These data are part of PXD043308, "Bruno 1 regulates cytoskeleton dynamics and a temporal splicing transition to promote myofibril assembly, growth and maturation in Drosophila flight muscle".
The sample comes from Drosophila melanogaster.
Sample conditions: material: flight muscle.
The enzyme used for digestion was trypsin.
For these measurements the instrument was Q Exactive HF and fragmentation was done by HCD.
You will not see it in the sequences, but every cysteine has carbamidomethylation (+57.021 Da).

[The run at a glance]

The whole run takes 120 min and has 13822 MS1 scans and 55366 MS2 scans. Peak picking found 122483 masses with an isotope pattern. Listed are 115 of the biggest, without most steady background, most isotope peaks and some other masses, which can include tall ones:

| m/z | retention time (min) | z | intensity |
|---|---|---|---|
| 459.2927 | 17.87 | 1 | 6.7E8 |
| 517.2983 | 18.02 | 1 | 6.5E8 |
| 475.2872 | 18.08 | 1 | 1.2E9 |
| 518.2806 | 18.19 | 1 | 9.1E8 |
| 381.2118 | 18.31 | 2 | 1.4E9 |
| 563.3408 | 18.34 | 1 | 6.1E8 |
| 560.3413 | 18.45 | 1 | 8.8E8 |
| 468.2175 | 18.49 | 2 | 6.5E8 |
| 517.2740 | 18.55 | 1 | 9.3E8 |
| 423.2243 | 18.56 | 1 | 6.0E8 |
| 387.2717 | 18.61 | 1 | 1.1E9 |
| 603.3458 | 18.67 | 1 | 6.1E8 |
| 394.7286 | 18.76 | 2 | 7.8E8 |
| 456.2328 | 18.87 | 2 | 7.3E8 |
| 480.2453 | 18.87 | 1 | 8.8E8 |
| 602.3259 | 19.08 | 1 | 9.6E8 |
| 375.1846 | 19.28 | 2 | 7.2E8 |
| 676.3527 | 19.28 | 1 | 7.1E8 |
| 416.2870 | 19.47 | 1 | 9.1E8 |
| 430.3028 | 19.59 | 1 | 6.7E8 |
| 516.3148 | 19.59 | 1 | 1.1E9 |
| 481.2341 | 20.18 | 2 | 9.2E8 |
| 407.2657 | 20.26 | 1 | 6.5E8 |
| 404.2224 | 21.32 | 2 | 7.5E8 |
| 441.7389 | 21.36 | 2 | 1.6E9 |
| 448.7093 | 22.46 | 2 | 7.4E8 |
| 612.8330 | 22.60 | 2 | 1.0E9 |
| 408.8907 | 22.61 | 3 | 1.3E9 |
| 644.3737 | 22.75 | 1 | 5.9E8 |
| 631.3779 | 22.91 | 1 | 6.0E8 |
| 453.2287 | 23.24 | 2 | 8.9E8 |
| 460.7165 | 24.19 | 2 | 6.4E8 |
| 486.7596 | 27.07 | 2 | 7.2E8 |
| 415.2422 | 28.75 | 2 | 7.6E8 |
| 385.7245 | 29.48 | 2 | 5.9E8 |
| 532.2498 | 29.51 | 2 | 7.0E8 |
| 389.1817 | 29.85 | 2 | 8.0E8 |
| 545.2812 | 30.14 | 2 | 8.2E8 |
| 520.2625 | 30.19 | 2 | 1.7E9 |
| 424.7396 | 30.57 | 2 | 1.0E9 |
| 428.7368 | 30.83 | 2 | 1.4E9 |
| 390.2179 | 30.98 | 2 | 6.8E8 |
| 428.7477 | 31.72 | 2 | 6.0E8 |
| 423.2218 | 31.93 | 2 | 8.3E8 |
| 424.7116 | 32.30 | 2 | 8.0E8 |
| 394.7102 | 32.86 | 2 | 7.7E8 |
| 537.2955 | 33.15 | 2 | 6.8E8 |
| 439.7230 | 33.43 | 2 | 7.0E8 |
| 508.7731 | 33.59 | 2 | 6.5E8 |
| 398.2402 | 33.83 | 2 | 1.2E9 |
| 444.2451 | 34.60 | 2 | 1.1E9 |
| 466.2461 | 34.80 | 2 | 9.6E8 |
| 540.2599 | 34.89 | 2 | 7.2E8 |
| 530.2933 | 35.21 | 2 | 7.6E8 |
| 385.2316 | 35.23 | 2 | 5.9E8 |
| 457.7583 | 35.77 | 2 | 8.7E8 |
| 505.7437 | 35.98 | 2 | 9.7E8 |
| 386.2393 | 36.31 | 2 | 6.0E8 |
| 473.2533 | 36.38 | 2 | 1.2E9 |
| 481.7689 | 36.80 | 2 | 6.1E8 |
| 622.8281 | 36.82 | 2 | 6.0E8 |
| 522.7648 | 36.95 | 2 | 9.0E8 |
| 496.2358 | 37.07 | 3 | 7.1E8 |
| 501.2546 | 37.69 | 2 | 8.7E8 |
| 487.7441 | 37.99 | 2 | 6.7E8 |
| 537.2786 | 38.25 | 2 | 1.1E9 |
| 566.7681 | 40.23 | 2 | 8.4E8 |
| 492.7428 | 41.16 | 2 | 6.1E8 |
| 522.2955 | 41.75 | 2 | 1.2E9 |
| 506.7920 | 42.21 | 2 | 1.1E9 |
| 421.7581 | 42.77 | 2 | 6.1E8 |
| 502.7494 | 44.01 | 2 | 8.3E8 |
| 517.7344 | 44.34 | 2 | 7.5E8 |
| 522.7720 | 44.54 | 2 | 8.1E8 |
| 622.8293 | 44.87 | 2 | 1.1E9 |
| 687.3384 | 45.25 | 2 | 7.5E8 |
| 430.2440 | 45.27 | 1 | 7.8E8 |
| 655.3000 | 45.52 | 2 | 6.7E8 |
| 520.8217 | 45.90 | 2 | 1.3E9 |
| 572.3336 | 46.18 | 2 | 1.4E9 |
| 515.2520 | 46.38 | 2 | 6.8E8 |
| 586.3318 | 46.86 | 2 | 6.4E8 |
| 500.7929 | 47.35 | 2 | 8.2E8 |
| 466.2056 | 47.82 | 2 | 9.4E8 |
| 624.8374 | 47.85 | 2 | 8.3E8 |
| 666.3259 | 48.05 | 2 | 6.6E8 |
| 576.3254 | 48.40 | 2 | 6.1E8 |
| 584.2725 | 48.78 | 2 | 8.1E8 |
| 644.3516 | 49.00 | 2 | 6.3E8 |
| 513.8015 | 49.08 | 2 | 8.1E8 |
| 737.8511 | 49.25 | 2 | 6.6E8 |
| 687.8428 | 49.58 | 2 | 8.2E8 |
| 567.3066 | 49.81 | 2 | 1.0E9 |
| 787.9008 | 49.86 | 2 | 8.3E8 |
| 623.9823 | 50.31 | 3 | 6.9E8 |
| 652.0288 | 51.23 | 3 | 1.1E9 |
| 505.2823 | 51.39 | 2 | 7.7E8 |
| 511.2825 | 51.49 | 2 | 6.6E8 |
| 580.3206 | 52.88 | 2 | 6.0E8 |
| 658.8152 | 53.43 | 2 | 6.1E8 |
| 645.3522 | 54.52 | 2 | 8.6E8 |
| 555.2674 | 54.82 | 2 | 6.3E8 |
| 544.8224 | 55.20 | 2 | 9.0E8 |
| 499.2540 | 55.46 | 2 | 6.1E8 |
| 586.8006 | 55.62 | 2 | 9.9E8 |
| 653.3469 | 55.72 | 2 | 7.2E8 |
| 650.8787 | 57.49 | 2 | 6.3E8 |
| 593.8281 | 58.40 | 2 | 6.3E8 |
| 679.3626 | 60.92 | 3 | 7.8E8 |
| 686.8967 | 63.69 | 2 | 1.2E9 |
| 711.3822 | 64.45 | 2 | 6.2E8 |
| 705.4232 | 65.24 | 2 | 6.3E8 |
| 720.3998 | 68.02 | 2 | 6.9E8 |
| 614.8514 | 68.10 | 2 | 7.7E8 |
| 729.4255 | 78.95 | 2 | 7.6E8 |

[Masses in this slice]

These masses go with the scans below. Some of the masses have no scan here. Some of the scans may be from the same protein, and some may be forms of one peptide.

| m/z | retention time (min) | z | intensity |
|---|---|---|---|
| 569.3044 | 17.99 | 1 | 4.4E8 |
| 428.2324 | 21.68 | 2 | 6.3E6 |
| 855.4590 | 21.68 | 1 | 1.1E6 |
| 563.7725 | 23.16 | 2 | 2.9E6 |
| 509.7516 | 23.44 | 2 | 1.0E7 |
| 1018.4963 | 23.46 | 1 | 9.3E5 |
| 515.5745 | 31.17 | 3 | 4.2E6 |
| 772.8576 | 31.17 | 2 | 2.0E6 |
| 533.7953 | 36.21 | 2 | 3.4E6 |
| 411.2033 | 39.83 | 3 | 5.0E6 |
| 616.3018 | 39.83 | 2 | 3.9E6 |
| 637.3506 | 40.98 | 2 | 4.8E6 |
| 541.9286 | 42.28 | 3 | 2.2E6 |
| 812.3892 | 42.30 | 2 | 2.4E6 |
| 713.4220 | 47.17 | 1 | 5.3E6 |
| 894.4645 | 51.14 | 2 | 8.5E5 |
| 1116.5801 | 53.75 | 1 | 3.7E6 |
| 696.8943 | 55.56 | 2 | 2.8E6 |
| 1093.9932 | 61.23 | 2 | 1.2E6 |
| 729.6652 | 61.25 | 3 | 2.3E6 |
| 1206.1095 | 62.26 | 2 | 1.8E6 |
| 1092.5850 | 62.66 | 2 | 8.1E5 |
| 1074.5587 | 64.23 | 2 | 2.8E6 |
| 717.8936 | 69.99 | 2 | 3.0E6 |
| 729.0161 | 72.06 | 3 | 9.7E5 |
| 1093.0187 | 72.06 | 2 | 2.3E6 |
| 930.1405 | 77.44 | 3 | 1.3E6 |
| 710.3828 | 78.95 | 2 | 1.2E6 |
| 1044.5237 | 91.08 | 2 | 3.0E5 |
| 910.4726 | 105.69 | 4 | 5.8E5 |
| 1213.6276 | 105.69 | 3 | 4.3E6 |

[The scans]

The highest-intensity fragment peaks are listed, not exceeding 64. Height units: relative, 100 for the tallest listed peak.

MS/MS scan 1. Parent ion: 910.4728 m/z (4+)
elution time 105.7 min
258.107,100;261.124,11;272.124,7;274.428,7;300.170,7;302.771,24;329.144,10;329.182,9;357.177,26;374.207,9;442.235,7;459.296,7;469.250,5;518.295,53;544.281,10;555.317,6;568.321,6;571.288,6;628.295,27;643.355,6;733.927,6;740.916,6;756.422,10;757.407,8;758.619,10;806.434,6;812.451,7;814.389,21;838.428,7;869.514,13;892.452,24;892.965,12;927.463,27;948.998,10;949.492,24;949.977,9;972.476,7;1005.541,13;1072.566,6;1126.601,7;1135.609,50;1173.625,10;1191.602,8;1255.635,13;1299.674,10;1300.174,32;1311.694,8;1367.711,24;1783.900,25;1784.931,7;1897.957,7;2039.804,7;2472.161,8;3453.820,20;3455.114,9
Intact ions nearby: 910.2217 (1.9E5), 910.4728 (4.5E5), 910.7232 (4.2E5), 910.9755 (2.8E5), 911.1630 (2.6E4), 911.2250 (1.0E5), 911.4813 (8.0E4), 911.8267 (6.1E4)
Interpreted peaks: 258.107: b3, 261.124: PY internal, 272.124: AEA internal, 300.170: y5-NH3++, 329.144: AQE internal, 329.182: a4, 357.177: b4, 374.207: PYL internal, 628.295: b7, 740.916: y13++, 757.407: y20+++, 814.389: b8, 892.452: y16++, 927.463: b9, 948.998: y17++, 949.492: y17++ M+1, 1005.541: y18++, 1126.601: y20-H2O++, 1135.609: y20++, 1173.625: y10, 1191.602: y21-NH3++, 1255.635: y22-NH3++, 1299.674: y23++, 1300.174: y23++ M+1, 1367.711: y12, 1783.900: y16
Potential peptides:
  DAAVAEAWLIAQEPYLLSSELGHTIDEVENLIK isolated at M+1	90%

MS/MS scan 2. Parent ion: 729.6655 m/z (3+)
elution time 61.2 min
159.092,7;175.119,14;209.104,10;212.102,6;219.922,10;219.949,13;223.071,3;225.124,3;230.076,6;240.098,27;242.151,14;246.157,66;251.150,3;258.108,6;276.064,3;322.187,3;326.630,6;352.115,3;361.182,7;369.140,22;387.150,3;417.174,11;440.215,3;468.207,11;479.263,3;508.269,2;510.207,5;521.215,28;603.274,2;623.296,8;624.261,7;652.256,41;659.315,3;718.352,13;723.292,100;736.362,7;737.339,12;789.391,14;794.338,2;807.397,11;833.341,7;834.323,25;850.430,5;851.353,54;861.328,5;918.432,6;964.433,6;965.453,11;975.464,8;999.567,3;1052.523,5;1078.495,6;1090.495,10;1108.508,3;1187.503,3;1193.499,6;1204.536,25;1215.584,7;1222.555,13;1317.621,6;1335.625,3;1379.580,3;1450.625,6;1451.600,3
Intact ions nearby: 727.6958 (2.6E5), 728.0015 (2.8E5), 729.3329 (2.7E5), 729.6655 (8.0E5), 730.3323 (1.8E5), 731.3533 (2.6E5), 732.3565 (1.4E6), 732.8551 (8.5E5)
Interpreted peaks: 159.092: imm(W), 175.119: y1, 209.104: HA internal, 230.076: DN internal, 240.098: b2-H2O, 242.151: LQ internal, 246.157: y2, 251.150: LH internal, 258.108: b2, 276.064: CD internal, 322.187: LHA internal, 326.630: y5++, 361.182: y3, 369.140: b3-H2O, 387.150: b3, 417.174: y7-H2O++, 468.207: b4-H2O, 479.263: EVLH internal, 508.269: LHAW internal, 510.207: HAWD internal, 521.215: y4, 603.274: b10-NH3++, 652.256: y5, 659.315: b11-H2O++, 718.352: b6-H2O, 723.292: y6, 736.362: b6, 789.391: b7-H2O, 794.338: y13++, 807.397: b7, 833.341: y7-H2O, 834.323: y7-NH3, 851.353: y7, 964.433: y8, 975.464: b8-H2O, 1078.495: y9, 1090.495: b9-H2O, 1108.508: b9, 1193.499: y10, 1204.536: b10-H2O, 1222.555: b10, 1317.621: b11-H2O, 1335.625: b11, 1379.580: y11, 1450.625: y12
Potential peptides:
  EQEVLHAWDNLQAMCDAR isolated at M+1	99%

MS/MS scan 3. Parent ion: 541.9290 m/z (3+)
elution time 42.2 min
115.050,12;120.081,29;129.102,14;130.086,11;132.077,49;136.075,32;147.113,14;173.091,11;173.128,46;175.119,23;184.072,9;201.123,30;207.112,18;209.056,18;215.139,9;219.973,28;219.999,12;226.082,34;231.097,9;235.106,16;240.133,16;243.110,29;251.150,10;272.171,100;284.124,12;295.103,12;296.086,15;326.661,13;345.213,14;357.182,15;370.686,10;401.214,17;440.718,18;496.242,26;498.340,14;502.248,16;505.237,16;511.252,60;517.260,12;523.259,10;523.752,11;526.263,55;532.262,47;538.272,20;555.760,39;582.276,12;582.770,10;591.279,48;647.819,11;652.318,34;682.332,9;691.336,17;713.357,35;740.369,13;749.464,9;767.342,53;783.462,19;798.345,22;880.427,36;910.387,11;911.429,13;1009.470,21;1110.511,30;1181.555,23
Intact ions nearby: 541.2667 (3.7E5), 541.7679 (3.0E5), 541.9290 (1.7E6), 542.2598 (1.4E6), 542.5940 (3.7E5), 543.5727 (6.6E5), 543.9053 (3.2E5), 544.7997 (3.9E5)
Interpreted peaks: 173.091: AT internal, 173.128: SL-CO internal, 175.119: y1, 201.123: SL internal, 226.082: b2-NH3, 231.097: TE internal, 243.110: b2, 272.171: y2, 326.661: y5++, 401.214: y3, 440.718: y7++, 505.237: y8++, 538.272: y4, 555.760: y9++, 582.276: y10-H2O++, 582.770: y10-NH3++, 591.279: y10++, 647.819: y11++, 652.318: y5, 682.332: y12-H2O++, 691.336: y12++, 767.342: y6, 880.427: y7, 1009.470: y8, 1110.511: y9, 1181.555: y10
Potential peptides:
  NQSLATEIDNHEPR	99%

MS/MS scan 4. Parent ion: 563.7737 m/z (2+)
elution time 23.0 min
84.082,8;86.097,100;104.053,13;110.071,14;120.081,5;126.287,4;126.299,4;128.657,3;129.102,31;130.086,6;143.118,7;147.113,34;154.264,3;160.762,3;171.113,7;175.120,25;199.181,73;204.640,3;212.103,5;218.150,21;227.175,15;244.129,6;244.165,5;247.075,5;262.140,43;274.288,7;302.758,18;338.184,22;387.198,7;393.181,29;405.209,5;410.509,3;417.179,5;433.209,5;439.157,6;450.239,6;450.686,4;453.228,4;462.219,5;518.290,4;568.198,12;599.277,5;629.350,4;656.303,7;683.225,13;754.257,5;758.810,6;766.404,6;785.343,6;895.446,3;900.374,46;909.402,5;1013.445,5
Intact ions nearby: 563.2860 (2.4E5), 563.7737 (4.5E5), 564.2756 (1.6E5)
Interpreted peaks: 84.082: imm(K-NH3), 86.097: imm(L/I), 110.071: imm(H), 129.102: y1-H2O, 130.086: y1-NH3, 147.113: y1, 199.181: a2, 218.150: y2, 227.175: b2, 393.181: y7++, 439.157: DEGH internal, 450.686: y8++, 453.228: b4-H2O, 462.219: y4, 599.277: y5, 656.303: y6, 785.343: y7, 900.374: y8, 909.402: b8, 1013.445: y9
Potential peptides:
  LIDEGHEDAK	99%

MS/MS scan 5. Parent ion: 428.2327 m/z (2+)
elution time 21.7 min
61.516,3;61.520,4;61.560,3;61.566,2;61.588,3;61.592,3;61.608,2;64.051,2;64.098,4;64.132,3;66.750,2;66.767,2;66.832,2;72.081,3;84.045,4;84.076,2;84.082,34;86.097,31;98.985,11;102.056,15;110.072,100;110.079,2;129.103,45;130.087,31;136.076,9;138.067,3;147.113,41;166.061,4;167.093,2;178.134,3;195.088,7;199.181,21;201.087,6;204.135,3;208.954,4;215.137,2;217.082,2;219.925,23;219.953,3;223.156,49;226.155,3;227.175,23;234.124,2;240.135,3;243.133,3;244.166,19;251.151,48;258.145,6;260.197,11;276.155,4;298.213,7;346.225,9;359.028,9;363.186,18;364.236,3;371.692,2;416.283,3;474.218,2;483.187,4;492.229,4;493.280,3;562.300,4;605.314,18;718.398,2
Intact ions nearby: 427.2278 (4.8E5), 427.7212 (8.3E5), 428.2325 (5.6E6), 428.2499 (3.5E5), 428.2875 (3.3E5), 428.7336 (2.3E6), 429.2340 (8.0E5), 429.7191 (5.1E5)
Interpreted peaks: 84.045: imm(E-H2O), 84.082: imm(K-NH3), 86.097: imm(L/I), 102.056: imm(E), 110.072: imm(H), 129.103: y1-H2O, 130.087: y1-NH3, 147.113: y1, 199.181: LL-CO internal, 215.137: LE-CO internal, 217.082: ES internal, 223.156: a2, 227.175: LL internal, 243.133: LE internal, 251.151: b2, 258.145: y2-H2O, 276.155: y2, 346.225: b3-H2O, 363.186: y3, 364.236: b3, 474.218: y4-H2O, 492.229: y4, 493.280: b4, 562.300: b5-H2O, 605.314: y5, 718.398: y6
Potential peptides:
  HLLESEK	99%

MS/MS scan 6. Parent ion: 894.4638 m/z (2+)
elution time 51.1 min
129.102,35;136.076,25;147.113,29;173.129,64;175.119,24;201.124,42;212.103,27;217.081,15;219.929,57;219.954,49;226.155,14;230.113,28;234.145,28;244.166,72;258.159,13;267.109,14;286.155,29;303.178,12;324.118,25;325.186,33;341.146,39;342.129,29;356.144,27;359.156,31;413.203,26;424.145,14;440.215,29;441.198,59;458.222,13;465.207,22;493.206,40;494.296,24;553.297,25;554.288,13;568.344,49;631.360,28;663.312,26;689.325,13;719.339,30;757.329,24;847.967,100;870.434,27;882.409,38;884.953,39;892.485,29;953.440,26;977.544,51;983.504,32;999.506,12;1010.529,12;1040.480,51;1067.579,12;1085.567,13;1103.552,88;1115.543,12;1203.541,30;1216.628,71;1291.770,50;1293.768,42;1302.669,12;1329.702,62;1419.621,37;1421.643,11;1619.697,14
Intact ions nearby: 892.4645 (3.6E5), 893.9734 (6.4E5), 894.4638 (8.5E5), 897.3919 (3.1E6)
Interpreted peaks: 129.102: y1-H2O, 147.113: y1, 212.103: b2-H2O, 230.113: b2, 234.145: y2, 341.146: b3-H2O, 342.129: b3-NH3, 359.156: b3, 440.215: b4-H2O, 441.198: b4-NH3, 458.222: b4, 494.296: y4, 553.297: b5-H2O, 554.288: b5-NH3, 631.360: y5, 870.434: y7-H2O, 884.953: parent-H2O++, 1010.529: b9-NH3, 1103.552: y9, 1216.628: y10, 1329.702: y11
Potential peptides:
  QTEVLLSQQEHFLSK isolated at M+1	90%

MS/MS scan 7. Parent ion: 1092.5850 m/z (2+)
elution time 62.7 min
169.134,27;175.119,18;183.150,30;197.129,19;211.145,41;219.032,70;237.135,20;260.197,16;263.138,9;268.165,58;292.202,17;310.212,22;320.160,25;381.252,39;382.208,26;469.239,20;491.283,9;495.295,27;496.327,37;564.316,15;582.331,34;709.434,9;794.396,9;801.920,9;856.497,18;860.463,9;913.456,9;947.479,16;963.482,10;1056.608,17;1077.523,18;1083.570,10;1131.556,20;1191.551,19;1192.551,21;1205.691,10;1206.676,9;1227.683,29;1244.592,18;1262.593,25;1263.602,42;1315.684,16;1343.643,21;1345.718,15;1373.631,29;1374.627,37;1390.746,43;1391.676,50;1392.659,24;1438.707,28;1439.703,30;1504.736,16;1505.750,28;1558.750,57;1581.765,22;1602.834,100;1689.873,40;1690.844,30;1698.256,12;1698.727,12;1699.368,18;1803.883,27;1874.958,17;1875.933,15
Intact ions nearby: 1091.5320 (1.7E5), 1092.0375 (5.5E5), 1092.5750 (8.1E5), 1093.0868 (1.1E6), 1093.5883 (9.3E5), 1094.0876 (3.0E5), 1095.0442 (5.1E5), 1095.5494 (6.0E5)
Interpreted peaks: 169.134: PV-CO internal, 183.150: a2, 197.129: PV internal, 211.145: b2, 237.135: VH internal, 260.197: y2, 268.165: PVA internal, 292.202: b3-H2O, 310.212: b3, 381.252: b4, 382.208: PVAN internal, 469.239: PVANS internal, 495.295: b5, 496.327: y4, 564.316: b6-H2O, 582.331: b6, 709.434: y6, 794.396: b8, 801.920: y14++, 856.497: y7, 913.456: b17++, 1056.608: y9, 1083.570: parent-H2O++, 1227.683: y11, 1390.746: y12, 1505.750: y13, 1602.834: y14, 1689.873: y15, 1803.883: y16, 1874.958: y17
Potential peptides:
  LPVANSPDYGNSLFNVHVLK	90%

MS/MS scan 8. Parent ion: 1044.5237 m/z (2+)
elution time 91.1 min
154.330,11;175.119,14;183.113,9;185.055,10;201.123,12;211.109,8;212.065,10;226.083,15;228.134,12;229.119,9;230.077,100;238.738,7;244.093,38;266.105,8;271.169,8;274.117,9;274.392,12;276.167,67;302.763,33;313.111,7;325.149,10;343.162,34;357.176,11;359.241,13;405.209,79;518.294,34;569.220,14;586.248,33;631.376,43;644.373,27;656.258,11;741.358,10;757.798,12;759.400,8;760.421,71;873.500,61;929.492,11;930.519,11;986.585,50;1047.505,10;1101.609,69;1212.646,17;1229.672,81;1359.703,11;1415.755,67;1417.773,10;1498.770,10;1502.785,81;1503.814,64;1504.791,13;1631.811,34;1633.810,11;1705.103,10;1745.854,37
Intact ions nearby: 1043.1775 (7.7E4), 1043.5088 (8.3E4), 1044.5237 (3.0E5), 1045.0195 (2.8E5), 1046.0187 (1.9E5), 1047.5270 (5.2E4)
Interpreted peaks: 175.119: y1, 201.123: DL-CO internal, 212.065: b2-H2O, 226.083: NE-H2O internal, 228.134: NL internal, 229.119: DL internal, 230.077: b2, 244.093: NE internal, 274.117: SW internal, 276.167: y2, 325.149: b3-H2O, 343.162: b3, 357.176: LNE internal, 405.209: y3, 518.294: y4, 569.220: b5-NH3, 586.248: b5, 631.376: y5, 656.258: b6-NH3, 760.421: y6, 873.500: y7, 986.585: y8, 1101.609: y9, 1212.646: y10-NH3, 1229.672: y10, 1415.755: y11, 1502.785: y12, 1631.811: y13, 1745.854: y14
Potential peptides:
  DNLNESWQDLLELIETR	90%

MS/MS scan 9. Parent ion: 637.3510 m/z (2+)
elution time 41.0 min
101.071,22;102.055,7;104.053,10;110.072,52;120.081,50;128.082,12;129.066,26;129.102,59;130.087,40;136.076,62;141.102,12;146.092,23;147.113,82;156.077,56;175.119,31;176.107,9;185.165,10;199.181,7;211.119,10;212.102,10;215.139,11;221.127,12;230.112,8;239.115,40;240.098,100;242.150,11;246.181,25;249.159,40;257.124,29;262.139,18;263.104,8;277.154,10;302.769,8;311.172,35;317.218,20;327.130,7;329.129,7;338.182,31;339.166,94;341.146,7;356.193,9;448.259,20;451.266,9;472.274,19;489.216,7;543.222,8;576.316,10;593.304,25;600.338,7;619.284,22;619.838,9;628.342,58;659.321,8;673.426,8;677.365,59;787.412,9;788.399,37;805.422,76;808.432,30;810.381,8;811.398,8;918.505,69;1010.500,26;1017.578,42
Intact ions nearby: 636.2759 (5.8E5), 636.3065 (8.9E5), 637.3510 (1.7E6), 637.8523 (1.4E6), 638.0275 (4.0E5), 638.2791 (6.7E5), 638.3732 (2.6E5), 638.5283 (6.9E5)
Interpreted peaks: 101.071: a1, 104.053: imm(M), 129.102: y1-H2O, 130.087: y1-NH3, 147.113: y1, 212.102: QT-H2O internal, 230.112: QT internal, 239.115: b2-H2O, 240.098: b2-NH3, 242.150: IQ internal, 246.181: y2, 257.124: b2, 317.218: y3, 338.182: b3-H2O, 339.166: b3-NH3, 356.193: b3, 448.259: y4, 451.266: b4-H2O, 489.216: QTQM internal, 576.316: y5, 628.342: parent-H2O++, 677.365: y6, 787.412: y7-H2O, 788.399: y7-NH3, 805.422: y7, 808.432: b7-H2O, 918.505: y8, 1010.500: b9-H2O, 1017.578: y9
Potential peptides:
  QQVIQTQMAVK	99%

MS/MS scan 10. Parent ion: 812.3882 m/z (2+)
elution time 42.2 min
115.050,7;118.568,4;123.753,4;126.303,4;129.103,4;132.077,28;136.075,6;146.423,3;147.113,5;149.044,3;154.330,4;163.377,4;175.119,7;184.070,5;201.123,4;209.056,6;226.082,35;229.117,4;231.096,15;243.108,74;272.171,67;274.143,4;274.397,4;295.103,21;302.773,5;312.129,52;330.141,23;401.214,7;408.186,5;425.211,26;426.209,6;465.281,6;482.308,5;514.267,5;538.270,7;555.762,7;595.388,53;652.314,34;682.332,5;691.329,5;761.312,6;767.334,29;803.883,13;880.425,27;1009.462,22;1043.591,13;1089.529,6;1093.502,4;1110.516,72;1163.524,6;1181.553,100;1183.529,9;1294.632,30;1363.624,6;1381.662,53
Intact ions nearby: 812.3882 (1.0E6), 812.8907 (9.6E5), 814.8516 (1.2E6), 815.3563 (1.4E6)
Same neutral mass as scan 3, in a different charge state and at about the same time. The peaks in common include scan 3's y5, y6, y7, y8, y9, y9++, y10 and y12++.
Interpreted peaks: 175.119: y1, 201.123: SL internal, 226.082: b2-NH3, 229.117: ID internal, 231.096: TE internal, 243.108: b2, 272.171: y2, 312.129: b3-H2O, 330.141: b3, 401.214: y3, 425.211: b4-H2O, 514.267: b5, 538.270: y4, 555.762: y9++, 652.314: y5, 682.332: y12-H2O++, 691.329: y12++, 767.334: y6, 803.883: parent-NH3++, 880.425: y7, 1009.462: y8, 1110.516: y9, 1181.553: y10, 1294.632: y11, 1381.662: y12
Potential peptides:
  NQSLATEIDNHEPR	99%

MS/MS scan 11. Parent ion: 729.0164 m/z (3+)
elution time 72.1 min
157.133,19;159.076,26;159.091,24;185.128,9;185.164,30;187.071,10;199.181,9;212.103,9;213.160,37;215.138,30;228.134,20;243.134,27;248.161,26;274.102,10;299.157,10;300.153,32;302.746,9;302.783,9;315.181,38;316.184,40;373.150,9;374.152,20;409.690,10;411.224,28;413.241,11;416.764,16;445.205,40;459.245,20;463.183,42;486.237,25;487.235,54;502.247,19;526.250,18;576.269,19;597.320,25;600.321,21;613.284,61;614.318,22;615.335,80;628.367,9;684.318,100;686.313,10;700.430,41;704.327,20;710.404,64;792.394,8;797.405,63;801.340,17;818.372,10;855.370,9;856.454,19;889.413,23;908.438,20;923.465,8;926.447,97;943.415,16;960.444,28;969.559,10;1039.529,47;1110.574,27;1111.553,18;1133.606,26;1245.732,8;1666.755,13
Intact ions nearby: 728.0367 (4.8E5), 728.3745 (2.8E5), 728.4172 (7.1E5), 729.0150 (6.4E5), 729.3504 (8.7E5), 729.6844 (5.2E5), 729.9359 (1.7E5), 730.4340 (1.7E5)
Interpreted peaks: 159.076: a2, 187.071: b2, 248.161: y2, 274.102: ASD internal, 411.224: y3, 463.183: PSYD internal, 526.250: y4, 576.269: PSYDL internal, 613.284: y5, 684.318: y6, 704.327: PSYDLQ internal, 797.405: y7, 908.438: y8-H2O, 926.447: y8, 1039.529: y9, 1110.574: y10
Potential peptides:
  GEPSYDLQNAAIEIASDYTK	99%

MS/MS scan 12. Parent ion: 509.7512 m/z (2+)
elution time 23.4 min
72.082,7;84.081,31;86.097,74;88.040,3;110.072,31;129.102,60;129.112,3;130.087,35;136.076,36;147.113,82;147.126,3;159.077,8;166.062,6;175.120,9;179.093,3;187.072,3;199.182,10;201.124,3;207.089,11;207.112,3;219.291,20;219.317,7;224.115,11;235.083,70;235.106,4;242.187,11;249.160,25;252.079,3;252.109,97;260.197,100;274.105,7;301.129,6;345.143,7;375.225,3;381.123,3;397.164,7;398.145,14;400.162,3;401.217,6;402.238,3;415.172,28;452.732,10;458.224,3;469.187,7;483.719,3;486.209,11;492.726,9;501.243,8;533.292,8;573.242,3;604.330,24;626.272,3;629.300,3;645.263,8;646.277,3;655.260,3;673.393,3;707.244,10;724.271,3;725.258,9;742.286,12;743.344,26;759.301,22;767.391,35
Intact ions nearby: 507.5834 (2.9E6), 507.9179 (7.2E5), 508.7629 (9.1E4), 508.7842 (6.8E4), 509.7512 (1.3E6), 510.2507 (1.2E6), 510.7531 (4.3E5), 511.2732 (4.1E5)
Interpreted peaks: 84.081: imm(K-NH3), 86.097: imm(L/I), 88.040: imm(D), 110.072: imm(H), 129.102: y1-H2O, 130.087: y1-NH3, 136.076: imm(Y), 147.113: y1, 159.077: AS internal, 187.072: AD internal, 207.112: YA-CO internal, 224.115: a2, 235.083: b2-NH3, 235.106: YA internal, 242.187: y2-H2O, 252.109: b2, 260.197: y2, 274.105: SAD internal, 301.129: HY internal, 345.143: ASAD internal, 375.225: y3, 397.164: b3-H2O, 398.145: b3-NH3, 415.172: b3, 452.732: y8++, 469.187: b4-NH3, 486.209: b4, 501.243: parent-NH3++, 533.292: y5, 573.242: b5, 604.330: y6, 626.272: b6-H2O, 742.286: b7-NH3, 759.301: b7, 767.391: y7
Potential peptides:
  NHYASADIK	99%

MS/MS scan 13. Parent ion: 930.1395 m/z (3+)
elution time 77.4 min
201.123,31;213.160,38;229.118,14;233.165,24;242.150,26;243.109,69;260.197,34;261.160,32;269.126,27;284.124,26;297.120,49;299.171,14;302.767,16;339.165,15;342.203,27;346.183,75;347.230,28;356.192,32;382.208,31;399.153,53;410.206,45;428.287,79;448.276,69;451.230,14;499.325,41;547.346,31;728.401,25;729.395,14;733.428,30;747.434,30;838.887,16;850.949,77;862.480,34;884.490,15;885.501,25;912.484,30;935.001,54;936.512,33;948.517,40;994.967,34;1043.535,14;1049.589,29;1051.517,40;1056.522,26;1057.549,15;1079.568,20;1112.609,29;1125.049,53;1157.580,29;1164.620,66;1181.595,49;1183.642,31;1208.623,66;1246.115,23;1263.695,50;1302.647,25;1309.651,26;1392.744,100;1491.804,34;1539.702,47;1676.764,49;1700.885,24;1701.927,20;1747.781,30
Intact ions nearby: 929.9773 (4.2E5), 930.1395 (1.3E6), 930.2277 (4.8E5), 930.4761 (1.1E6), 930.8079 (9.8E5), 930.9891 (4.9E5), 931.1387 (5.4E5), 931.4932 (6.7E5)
Interpreted peaks: 242.150: GAL internal, 243.109: ANG internal, 260.197: y2, 299.171: b3, 339.165: b4-NH3, 347.230: y3, 356.192: b4, 410.206: b5-NH3, 448.276: y4, 547.346: y5, 733.428: y6, 838.887: y14++, 948.517: y8, 994.967: y17++, 1051.517: y18++, 1079.568: y9, 1125.049: y19++, 1181.595: y20++, 1302.647: y23++, 1309.651: y11, 1539.702: y13, 1676.764: y14, 1747.781: y15
Potential peptides:
  LANGALFLLQAHDDTEMSQWVTSLK	99%

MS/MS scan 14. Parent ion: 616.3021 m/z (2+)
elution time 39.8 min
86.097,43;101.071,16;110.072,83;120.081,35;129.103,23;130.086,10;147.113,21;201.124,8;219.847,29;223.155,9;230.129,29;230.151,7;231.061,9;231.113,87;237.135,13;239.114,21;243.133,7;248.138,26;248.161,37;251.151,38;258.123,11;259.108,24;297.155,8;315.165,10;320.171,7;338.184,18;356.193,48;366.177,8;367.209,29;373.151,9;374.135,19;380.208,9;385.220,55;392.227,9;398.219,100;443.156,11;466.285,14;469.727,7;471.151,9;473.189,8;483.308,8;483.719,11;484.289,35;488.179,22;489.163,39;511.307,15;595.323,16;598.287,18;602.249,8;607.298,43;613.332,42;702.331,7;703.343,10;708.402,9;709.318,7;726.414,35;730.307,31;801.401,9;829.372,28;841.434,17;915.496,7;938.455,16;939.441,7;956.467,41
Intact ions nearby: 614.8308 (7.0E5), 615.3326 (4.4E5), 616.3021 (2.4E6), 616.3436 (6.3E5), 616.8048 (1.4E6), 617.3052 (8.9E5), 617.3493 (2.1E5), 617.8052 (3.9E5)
Interpreted peaks: 86.097: imm(L/I), 101.071: a1, 110.072: imm(H), 120.081: imm(F), 129.103: y1-H2O, 130.086: y1-NH3, 147.113: y1, 230.151: y2-H2O, 231.061: DD internal, 237.135: VH internal, 239.114: HT internal, 243.133: LE internal, 248.138: a2, 248.161: y2, 258.123: b2-H2O, 259.108: b2-NH3, 320.171: VHT-H2O internal, 338.184: VHT internal, 366.177: EVH internal, 367.209: y3-H2O, 373.151: b3-H2O, 374.135: b3-NH3, 385.220: y3, 473.189: DDLE internal, 483.719: b8-H2O++, 484.289: y4, 488.179: b4-H2O, 489.163: b4-NH3, 595.323: y5-H2O, 602.249: b5-NH3, 607.298: parent-H2O++, 613.332: y5, 708.402: y6-H2O, 726.414: y6, 730.307: b6-H2O, 829.372: b7-H2O, 938.455: y8-H2O, 939.441: y8-NH3, 956.467: y8
Potential peptides:
  QFDDLEVHTK	99%

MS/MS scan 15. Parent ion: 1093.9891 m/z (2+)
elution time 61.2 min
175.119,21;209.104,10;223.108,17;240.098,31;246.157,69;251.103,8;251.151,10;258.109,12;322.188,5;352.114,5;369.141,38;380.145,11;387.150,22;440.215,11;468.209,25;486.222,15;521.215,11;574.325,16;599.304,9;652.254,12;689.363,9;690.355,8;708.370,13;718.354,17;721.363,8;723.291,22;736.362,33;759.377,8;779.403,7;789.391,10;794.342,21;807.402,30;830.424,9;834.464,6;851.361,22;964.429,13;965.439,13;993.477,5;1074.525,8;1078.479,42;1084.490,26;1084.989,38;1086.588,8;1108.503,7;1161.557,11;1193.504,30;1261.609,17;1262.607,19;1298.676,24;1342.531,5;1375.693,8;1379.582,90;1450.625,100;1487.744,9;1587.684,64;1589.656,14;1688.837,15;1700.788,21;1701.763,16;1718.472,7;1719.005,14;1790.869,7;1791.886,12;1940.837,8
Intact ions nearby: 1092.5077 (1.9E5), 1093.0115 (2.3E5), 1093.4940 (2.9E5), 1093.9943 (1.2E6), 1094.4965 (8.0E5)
Interpreted peaks: 175.119: y1, 209.104: HA internal, 240.098: b2-H2O, 246.157: y2, 251.151: LH internal, 258.109: b2, 322.188: LHA internal, 369.141: b3-H2O, 387.150: b3, 468.209: b4-H2O, 486.222: b4, 521.215: y4, 599.304: b5, 652.254: y5, 708.370: a6, 718.354: b6-H2O, 723.291: y6, 736.362: b6, 779.403: a7, 789.391: b7-H2O, 794.342: y13++, 807.402: b7, 851.361: y7, 964.429: y8, 965.439: y8 M+1, 993.477: b8, 1078.479: y9, 1084.490: parent-H2O++, 1084.989: parent-NH3++, 1108.503: b9, 1193.504: y10, 1379.582: y11, 1450.625: y12, 1587.684: y13, 1700.788: y14, 1940.837: b16
Potential peptides:
  EQEVLHAWDNLQAMCDAR isolated at M+1	99%

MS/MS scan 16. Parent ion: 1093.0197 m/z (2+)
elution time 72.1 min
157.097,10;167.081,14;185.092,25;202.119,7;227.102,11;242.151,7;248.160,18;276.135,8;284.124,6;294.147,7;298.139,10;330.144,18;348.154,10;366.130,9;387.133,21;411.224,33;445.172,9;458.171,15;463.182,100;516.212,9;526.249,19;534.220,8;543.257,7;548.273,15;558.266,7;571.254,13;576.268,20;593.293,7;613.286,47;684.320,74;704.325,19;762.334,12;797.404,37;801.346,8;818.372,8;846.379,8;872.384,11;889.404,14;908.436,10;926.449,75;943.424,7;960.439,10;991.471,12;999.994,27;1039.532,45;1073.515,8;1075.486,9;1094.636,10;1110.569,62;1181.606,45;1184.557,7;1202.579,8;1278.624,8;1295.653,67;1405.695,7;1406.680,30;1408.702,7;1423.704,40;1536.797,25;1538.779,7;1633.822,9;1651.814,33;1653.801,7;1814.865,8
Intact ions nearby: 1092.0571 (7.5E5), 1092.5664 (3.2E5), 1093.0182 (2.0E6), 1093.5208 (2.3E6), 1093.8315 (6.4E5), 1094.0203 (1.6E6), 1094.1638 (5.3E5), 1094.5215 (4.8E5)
The same neutral mass as scan 11, in a different charge state and at about the same time. The peaks in common include scan 11's y3, y4, y5, y6, y7, y8, y9 and y10.
Interpreted peaks: 157.097: PS-CO internal, 167.081: PS-H2O internal, 185.092: PS internal, 227.102: EP internal, 242.151: LQ internal, 248.160: y2, 284.124: b3, 330.144: PSY-H2O internal, 348.154: PSY internal, 366.130: SYD internal, 411.224: y3, 463.182: PSYD internal, 516.212: b5-H2O, 526.249: y4, 534.220: b5, 576.268: PSYDL internal, 613.286: y5, 684.320: y6, 704.325: PSYDLQ internal, 762.334: b7, 797.404: y7, 872.384: b8-H2O, 908.436: y8-H2O, 926.449: y8, 991.471: y18-NH3++, 999.994: y18++, 1039.532: y9, 1110.569: y10, 1181.606: y11, 1278.624: y12-NH3, 1295.653: y12, 1405.695: y13-H2O, 1406.680: y13-NH3, 1423.704: y13, 1536.797: y14, 1633.822: y15-H2O, 1651.814: y15, 1814.865: y16
Potential peptides:
  GEPSYDLQNAAIEIASDYTK	99%

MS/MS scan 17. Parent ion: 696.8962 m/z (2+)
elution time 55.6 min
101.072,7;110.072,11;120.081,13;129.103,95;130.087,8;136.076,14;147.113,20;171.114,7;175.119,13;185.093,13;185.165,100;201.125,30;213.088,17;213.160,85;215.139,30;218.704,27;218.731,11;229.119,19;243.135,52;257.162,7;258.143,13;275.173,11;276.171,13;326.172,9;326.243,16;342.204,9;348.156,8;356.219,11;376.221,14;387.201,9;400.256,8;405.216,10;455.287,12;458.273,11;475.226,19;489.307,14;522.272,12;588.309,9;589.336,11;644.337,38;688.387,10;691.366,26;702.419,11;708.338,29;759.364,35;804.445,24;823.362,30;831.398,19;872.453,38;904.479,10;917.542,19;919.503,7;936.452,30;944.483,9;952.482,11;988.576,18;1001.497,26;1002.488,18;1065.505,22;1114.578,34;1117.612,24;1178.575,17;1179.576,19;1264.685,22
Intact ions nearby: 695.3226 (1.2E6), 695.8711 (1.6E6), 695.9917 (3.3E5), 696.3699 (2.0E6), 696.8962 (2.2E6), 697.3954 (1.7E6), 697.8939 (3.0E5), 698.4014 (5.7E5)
Interpreted peaks: 101.072: imm(Q), 120.081: imm(F), 129.103: y1-H2O, 130.087: y1-NH3, 147.113: y1, 257.162: y2-H2O, 258.143: y2-NH3, 275.173: y2, 276.171: b2, 348.156: FEA internal, 376.221: y3, 387.201: b3-H2O, 405.216: b3, 489.307: y4, 589.336: b5, 688.387: parent-NH3++, 691.366: y6, 702.419: b6, 804.445: y7, 904.479: b8, 917.542: y8, 988.576: y9, 1117.612: y10, 1264.685: y11
Potential peptides:
  KFEALISDLTQK	90%
Likely co-fragmented peptide: LVLELDGETVM(ox)R/2 at m/z 695.87, with 175.119: y1, 213.160: b2, 326.243: b3, 455.287: b4, 522.272: y4, 708.338: y6, 823.362: y7, 936.452: y8, 1178.575: y10

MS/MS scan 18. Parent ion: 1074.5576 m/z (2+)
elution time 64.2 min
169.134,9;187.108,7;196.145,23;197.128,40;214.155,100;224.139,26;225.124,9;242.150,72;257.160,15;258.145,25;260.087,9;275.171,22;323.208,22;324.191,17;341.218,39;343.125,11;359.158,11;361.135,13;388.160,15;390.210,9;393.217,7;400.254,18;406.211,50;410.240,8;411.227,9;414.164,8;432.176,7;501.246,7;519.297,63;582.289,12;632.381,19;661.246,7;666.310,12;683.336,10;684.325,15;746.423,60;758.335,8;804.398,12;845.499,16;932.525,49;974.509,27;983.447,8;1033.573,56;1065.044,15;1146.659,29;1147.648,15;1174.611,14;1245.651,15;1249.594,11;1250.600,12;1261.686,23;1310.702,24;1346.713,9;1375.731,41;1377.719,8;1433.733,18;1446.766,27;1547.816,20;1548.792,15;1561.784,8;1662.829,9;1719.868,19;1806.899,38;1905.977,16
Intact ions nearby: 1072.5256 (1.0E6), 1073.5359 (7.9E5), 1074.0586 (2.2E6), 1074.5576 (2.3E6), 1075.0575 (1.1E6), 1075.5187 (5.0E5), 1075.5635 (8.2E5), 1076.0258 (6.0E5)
Interpreted peaks: 187.108: VS internal, 214.155: a2, 224.139: b2-H2O, 225.124: b2-NH3, 242.150: b2, 257.160: y2-H2O, 258.145: y2-NH3, 260.087: SGD internal, 275.171: y2, 323.208: b3-H2O, 324.191: b3-NH3, 341.218: b3, 359.158: VSGD internal, 361.135: SGDT internal, 406.211: y3, 410.240: b4-H2O, 411.227: b4-NH3, 519.297: y4, 582.289: b6-H2O, 632.381: y5, 683.336: b7-H2O, 684.325: b7-NH3, 746.423: y6, 845.499: y7, 932.525: y8, 983.447: b10-H2O, 1033.573: y9, 1065.044: parent-H2O++, 1146.659: y10, 1261.686: y11, 1375.731: y12, 1446.766: y13, 1547.816: y14, 1662.829: y15, 1719.868: y16, 1806.899: y17, 1905.977: y18
Potential peptides:
  QIVSGDTANDLTSVNILMQK isolated at M+1	99%

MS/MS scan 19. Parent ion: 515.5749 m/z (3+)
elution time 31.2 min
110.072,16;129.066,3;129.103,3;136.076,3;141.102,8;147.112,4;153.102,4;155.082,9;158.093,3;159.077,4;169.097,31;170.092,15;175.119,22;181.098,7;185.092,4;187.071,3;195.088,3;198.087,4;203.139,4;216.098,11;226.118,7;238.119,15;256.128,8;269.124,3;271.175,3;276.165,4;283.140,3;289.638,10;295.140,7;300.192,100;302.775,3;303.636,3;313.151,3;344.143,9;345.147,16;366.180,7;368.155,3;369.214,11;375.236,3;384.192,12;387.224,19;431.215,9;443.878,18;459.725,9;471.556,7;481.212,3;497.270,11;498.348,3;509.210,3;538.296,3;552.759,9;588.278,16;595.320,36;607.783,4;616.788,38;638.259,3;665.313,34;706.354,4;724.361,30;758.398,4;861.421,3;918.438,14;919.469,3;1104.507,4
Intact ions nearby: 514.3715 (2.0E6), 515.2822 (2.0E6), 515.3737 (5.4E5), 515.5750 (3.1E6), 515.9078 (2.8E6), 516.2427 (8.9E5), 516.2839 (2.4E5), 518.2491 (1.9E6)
Interpreted peaks: 110.072: imm(H), 129.066: GA internal, 136.076: imm(Y), 155.082: PG internal, 158.093: y1-NH3, 159.077: GT internal, 175.119: y1, 187.071: GE internal, 195.088: GH internal, 198.087: b3-H2O, 216.098: b3, 226.118: PGA internal, 238.119: GTP-H2O internal, 256.128: GTP internal, 276.165: y2, 283.140: PGAG internal, 295.140: b4-H2O, 313.151: b4, 375.236: y3, 431.215: y7++, 443.878: y13+++, 459.725: y8++, 538.296: y4, 552.759: y10++, 588.278: y11++, 595.320: y5, 607.783: y12-H2O++, 616.788: y12++, 665.313: y13++, 706.354: y6-H2O, 724.361: y6, 861.421: y7, 918.438: y8, 1104.507: y10
Potential peptides:
  GGTPGAGEGHEGYVTR	99%

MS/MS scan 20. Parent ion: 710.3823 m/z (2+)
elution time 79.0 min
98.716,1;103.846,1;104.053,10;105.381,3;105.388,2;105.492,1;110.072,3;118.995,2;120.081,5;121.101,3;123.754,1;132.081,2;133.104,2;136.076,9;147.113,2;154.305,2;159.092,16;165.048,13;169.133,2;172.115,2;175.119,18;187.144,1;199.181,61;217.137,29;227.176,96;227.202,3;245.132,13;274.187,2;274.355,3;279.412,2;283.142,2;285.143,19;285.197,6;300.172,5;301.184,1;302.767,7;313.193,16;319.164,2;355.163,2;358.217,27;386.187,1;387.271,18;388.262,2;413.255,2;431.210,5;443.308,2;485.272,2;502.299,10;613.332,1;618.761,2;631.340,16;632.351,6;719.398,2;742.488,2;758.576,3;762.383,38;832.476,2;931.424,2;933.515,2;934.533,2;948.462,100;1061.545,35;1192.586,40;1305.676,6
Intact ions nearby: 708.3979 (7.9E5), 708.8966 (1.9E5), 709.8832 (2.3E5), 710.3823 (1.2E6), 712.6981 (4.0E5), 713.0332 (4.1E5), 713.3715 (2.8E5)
Interpreted peaks: 104.053: imm(M), 159.092: imm(W), 175.119: y1, 199.181: a2, 217.137: LM-CO internal, 227.176: b2, 245.132: LM internal, 274.187: y2, 300.172: IW internal, 358.217: b3, 387.271: y3, 431.210: MIW internal, 485.272: y4-NH3, 502.299: y4, 613.332: y5-H2O, 631.340: y5, 762.383: y6, 948.462: y7, 1061.545: y8, 1192.586: y9, 1305.676: y10
Potential peptides:
  ILMIWMEDLVR isolated at M+1	99%

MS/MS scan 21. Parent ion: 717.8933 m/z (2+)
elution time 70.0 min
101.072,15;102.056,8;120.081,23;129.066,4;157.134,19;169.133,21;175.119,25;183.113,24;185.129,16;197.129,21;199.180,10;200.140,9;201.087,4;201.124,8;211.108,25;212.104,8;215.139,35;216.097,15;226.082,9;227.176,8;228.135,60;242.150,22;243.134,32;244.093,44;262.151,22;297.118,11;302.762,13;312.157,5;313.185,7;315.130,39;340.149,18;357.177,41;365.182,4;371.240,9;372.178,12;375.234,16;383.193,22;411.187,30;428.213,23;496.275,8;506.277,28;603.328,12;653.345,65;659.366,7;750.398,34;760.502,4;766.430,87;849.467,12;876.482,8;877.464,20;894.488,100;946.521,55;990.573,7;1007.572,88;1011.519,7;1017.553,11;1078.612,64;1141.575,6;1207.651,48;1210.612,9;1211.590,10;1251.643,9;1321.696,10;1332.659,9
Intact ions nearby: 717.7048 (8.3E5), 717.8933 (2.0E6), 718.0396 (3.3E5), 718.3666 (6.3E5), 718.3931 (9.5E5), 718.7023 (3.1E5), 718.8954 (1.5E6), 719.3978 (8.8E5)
Interpreted peaks: 101.072: imm(Q), 102.056: imm(E), 120.081: imm(F), 157.134: AL-CO internal, 175.119: y1, 183.113: LS-H2O internal, 185.129: AL internal, 200.140: a2, 201.087: EA internal, 201.124: LS internal, 211.108: b2-NH3, 216.097: NE-CO internal, 226.082: NE-H2O internal, 228.135: b2, 242.150: LQ internal, 244.093: NE internal, 262.151: y2, 297.118: NEA-H2O internal, 313.185: ALQ internal, 315.130: NEA internal, 340.149: b3-NH3, 357.177: b3, 375.234: y3, 411.187: b4-NH3, 428.213: b4, 506.277: y4, 653.345: y5, 766.430: y6, 876.482: y7-H2O, 877.464: y7-NH3, 894.488: y7, 1007.572: y8, 1078.612: y9, 1207.651: y10, 1321.696: y11
Potential peptides:
  LNEALQLFMLSR	99%

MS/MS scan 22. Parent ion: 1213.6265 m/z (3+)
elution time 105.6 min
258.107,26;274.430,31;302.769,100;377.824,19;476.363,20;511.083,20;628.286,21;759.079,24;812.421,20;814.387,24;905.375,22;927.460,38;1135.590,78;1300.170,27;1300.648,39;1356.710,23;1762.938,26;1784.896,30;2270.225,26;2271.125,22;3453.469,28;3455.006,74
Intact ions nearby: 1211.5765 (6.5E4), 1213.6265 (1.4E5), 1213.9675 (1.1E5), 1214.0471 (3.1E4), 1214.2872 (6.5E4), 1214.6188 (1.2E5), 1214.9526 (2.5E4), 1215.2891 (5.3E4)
Interpreted peaks: 258.107: b3, 628.286: b7, 814.387: b8, 927.460: b9, 1135.590: y20++, 1300.170: y23++, 1356.710: y24++, 2270.225: y20
Potential peptides:
  DAAVAEAWLIAQ(deam)EPYLLSSELGHTIDEVENLIK	30%
  DAAVAEAWLIAQEPYLLSSELGHTIDEVENLIK isolated at M+1	25%
  DAAVAEAWLIAQEPYLLSSELGHTIDEVEN(deam)LIK	5%

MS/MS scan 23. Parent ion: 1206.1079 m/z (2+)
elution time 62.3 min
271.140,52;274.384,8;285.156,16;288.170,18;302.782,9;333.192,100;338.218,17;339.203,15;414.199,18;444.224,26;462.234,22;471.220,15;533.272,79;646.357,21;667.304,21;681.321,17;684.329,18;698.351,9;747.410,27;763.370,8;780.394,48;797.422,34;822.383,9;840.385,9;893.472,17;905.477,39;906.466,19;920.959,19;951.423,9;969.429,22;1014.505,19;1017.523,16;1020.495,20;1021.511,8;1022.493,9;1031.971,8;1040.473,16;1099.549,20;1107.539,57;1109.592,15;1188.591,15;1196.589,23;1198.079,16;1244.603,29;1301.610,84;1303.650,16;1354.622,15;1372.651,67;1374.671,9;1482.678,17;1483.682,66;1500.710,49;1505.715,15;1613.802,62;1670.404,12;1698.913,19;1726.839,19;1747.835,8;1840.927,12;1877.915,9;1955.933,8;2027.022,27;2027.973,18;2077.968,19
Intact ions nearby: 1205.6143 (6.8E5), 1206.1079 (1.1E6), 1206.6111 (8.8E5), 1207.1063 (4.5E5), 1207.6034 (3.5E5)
Interpreted peaks: 271.140: b3, 285.156: NGI internal, 333.192: y2, 414.199: IADN internal, 444.224: y3-H2O, 462.234: y3, 533.272: y4, 646.357: y5, 667.304: b7-NH3, 684.329: b7, 747.410: y6, 780.394: b8-NH3, 797.422: b8, 893.472: b9-NH3, 905.477: y8, 920.959: y17++, 1020.495: y9, 1021.511: b10-NH3, 1107.539: y10, 1109.592: b11, 1196.589: parent-H2O++, 1244.603: y11, 1301.610: y12, 1303.650: b13, 1354.622: y13-H2O, 1372.651: y13, 1482.678: y14-H2O, 1483.682: y14-NH3, 1500.710: y14, 1505.715: b15, 1613.802: y15, 1747.835: b18-NH3, 1840.927: y17, 1877.915: b19, 1955.933: y18, 2027.022: y19
Potential peptides:
  VNGIADNLIQAGHSDSATIAEWK isolated at M+1	99%

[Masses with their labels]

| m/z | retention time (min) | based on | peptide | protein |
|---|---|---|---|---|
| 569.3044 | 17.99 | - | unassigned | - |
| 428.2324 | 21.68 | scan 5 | HLLESEK | beta-Spec |
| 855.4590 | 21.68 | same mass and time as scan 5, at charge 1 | HLLESEK | beta-Spec |
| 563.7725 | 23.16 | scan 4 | LIDEGHEDAK | beta-Spec |
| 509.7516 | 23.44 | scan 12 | NHYASADIK | beta-Spec |
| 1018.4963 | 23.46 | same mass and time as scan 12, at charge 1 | NHYASADIK | beta-Spec |
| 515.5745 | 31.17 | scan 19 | GGTPGAGEGHEGYVTR | beta-Spec |
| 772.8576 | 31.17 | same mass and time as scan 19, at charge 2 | GGTPGAGEGHEGYVTR | beta-Spec |
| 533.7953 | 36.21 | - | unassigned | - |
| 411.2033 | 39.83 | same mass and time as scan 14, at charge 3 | QFDDLEVHTK | beta-Spec |
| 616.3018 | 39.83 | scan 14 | QFDDLEVHTK | beta-Spec |
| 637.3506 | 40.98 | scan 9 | QQVIQTQMAVK | beta-Spec |
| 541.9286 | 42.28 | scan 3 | NQSLATEIDNHEPR | beta-Spec |
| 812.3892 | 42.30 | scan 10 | NQSLATEIDNHEPR | beta-Spec |
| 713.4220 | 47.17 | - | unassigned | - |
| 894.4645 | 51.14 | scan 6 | QTEVLLSQQEHFLSK isolated at M+1 | beta-Spec |
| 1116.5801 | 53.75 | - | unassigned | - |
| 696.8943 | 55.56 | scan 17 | KFEALISDLTQK | beta-Spec |
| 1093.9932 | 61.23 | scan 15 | EQEVLHAWDNLQAMCDAR isolated at M+1 | beta-Spec |
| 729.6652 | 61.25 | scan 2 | EQEVLHAWDNLQAMCDAR isolated at M+1 | beta-Spec |
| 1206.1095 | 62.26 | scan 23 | VNGIADNLIQAGHSDSATIAEWK isolated at M+1 | beta-Spec |
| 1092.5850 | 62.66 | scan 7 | LPVANSPDYGNSLFNVHVLK | beta-Spec |
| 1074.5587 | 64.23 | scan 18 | QIVSGDTANDLTSVNILMQK isolated at M+1 | beta-Spec |
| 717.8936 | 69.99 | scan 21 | LNEALQLFMLSR | beta-Spec |
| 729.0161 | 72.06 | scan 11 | GEPSYDLQNAAIEIASDYTK | beta-Spec |
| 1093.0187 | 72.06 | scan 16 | GEPSYDLQNAAIEIASDYTK | beta-Spec |
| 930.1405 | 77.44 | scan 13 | LANGALFLLQAHDDTEMSQWVTSLK | beta-Spec |
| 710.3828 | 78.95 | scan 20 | ILMIWMEDLVR isolated at M+1 | beta-Spec |
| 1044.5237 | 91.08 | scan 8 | DNLNESWQDLLELIETR | beta-Spec |
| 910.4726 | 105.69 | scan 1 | DAAVAEAWLIAQEPYLLSSELGHTIDEVENLIK isolated at M+1 | beta-Spec |
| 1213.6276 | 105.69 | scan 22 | DAAVAEAWLIAQ(deam)EPYLLSSELGHTIDEVENLIK (only a guess) | beta-Spec, if the peptide is right |

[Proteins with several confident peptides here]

- Scans 1, 2, 3, 4, 5, 6, 7, 8, 9, 10, 11, 12, 13, 14, 15, 16, 17, 18, 19, 20, 21 and 23: 19 peptides of Spectrin beta chain (beta-Spec, Q00963). These scans cover residues 1180-1194, 1361-1370, 1402-1432, 1507-1526, 1529-1542, 1553-1574, 1588-1594, 1695-1706, 1759-1798, 1887-1904, 1923-1933, 1982-1990, 2026-2058, 2141-2156, 2203-2222 and 2231-2255 of its 2291 residues. Scan 22 may belong here too.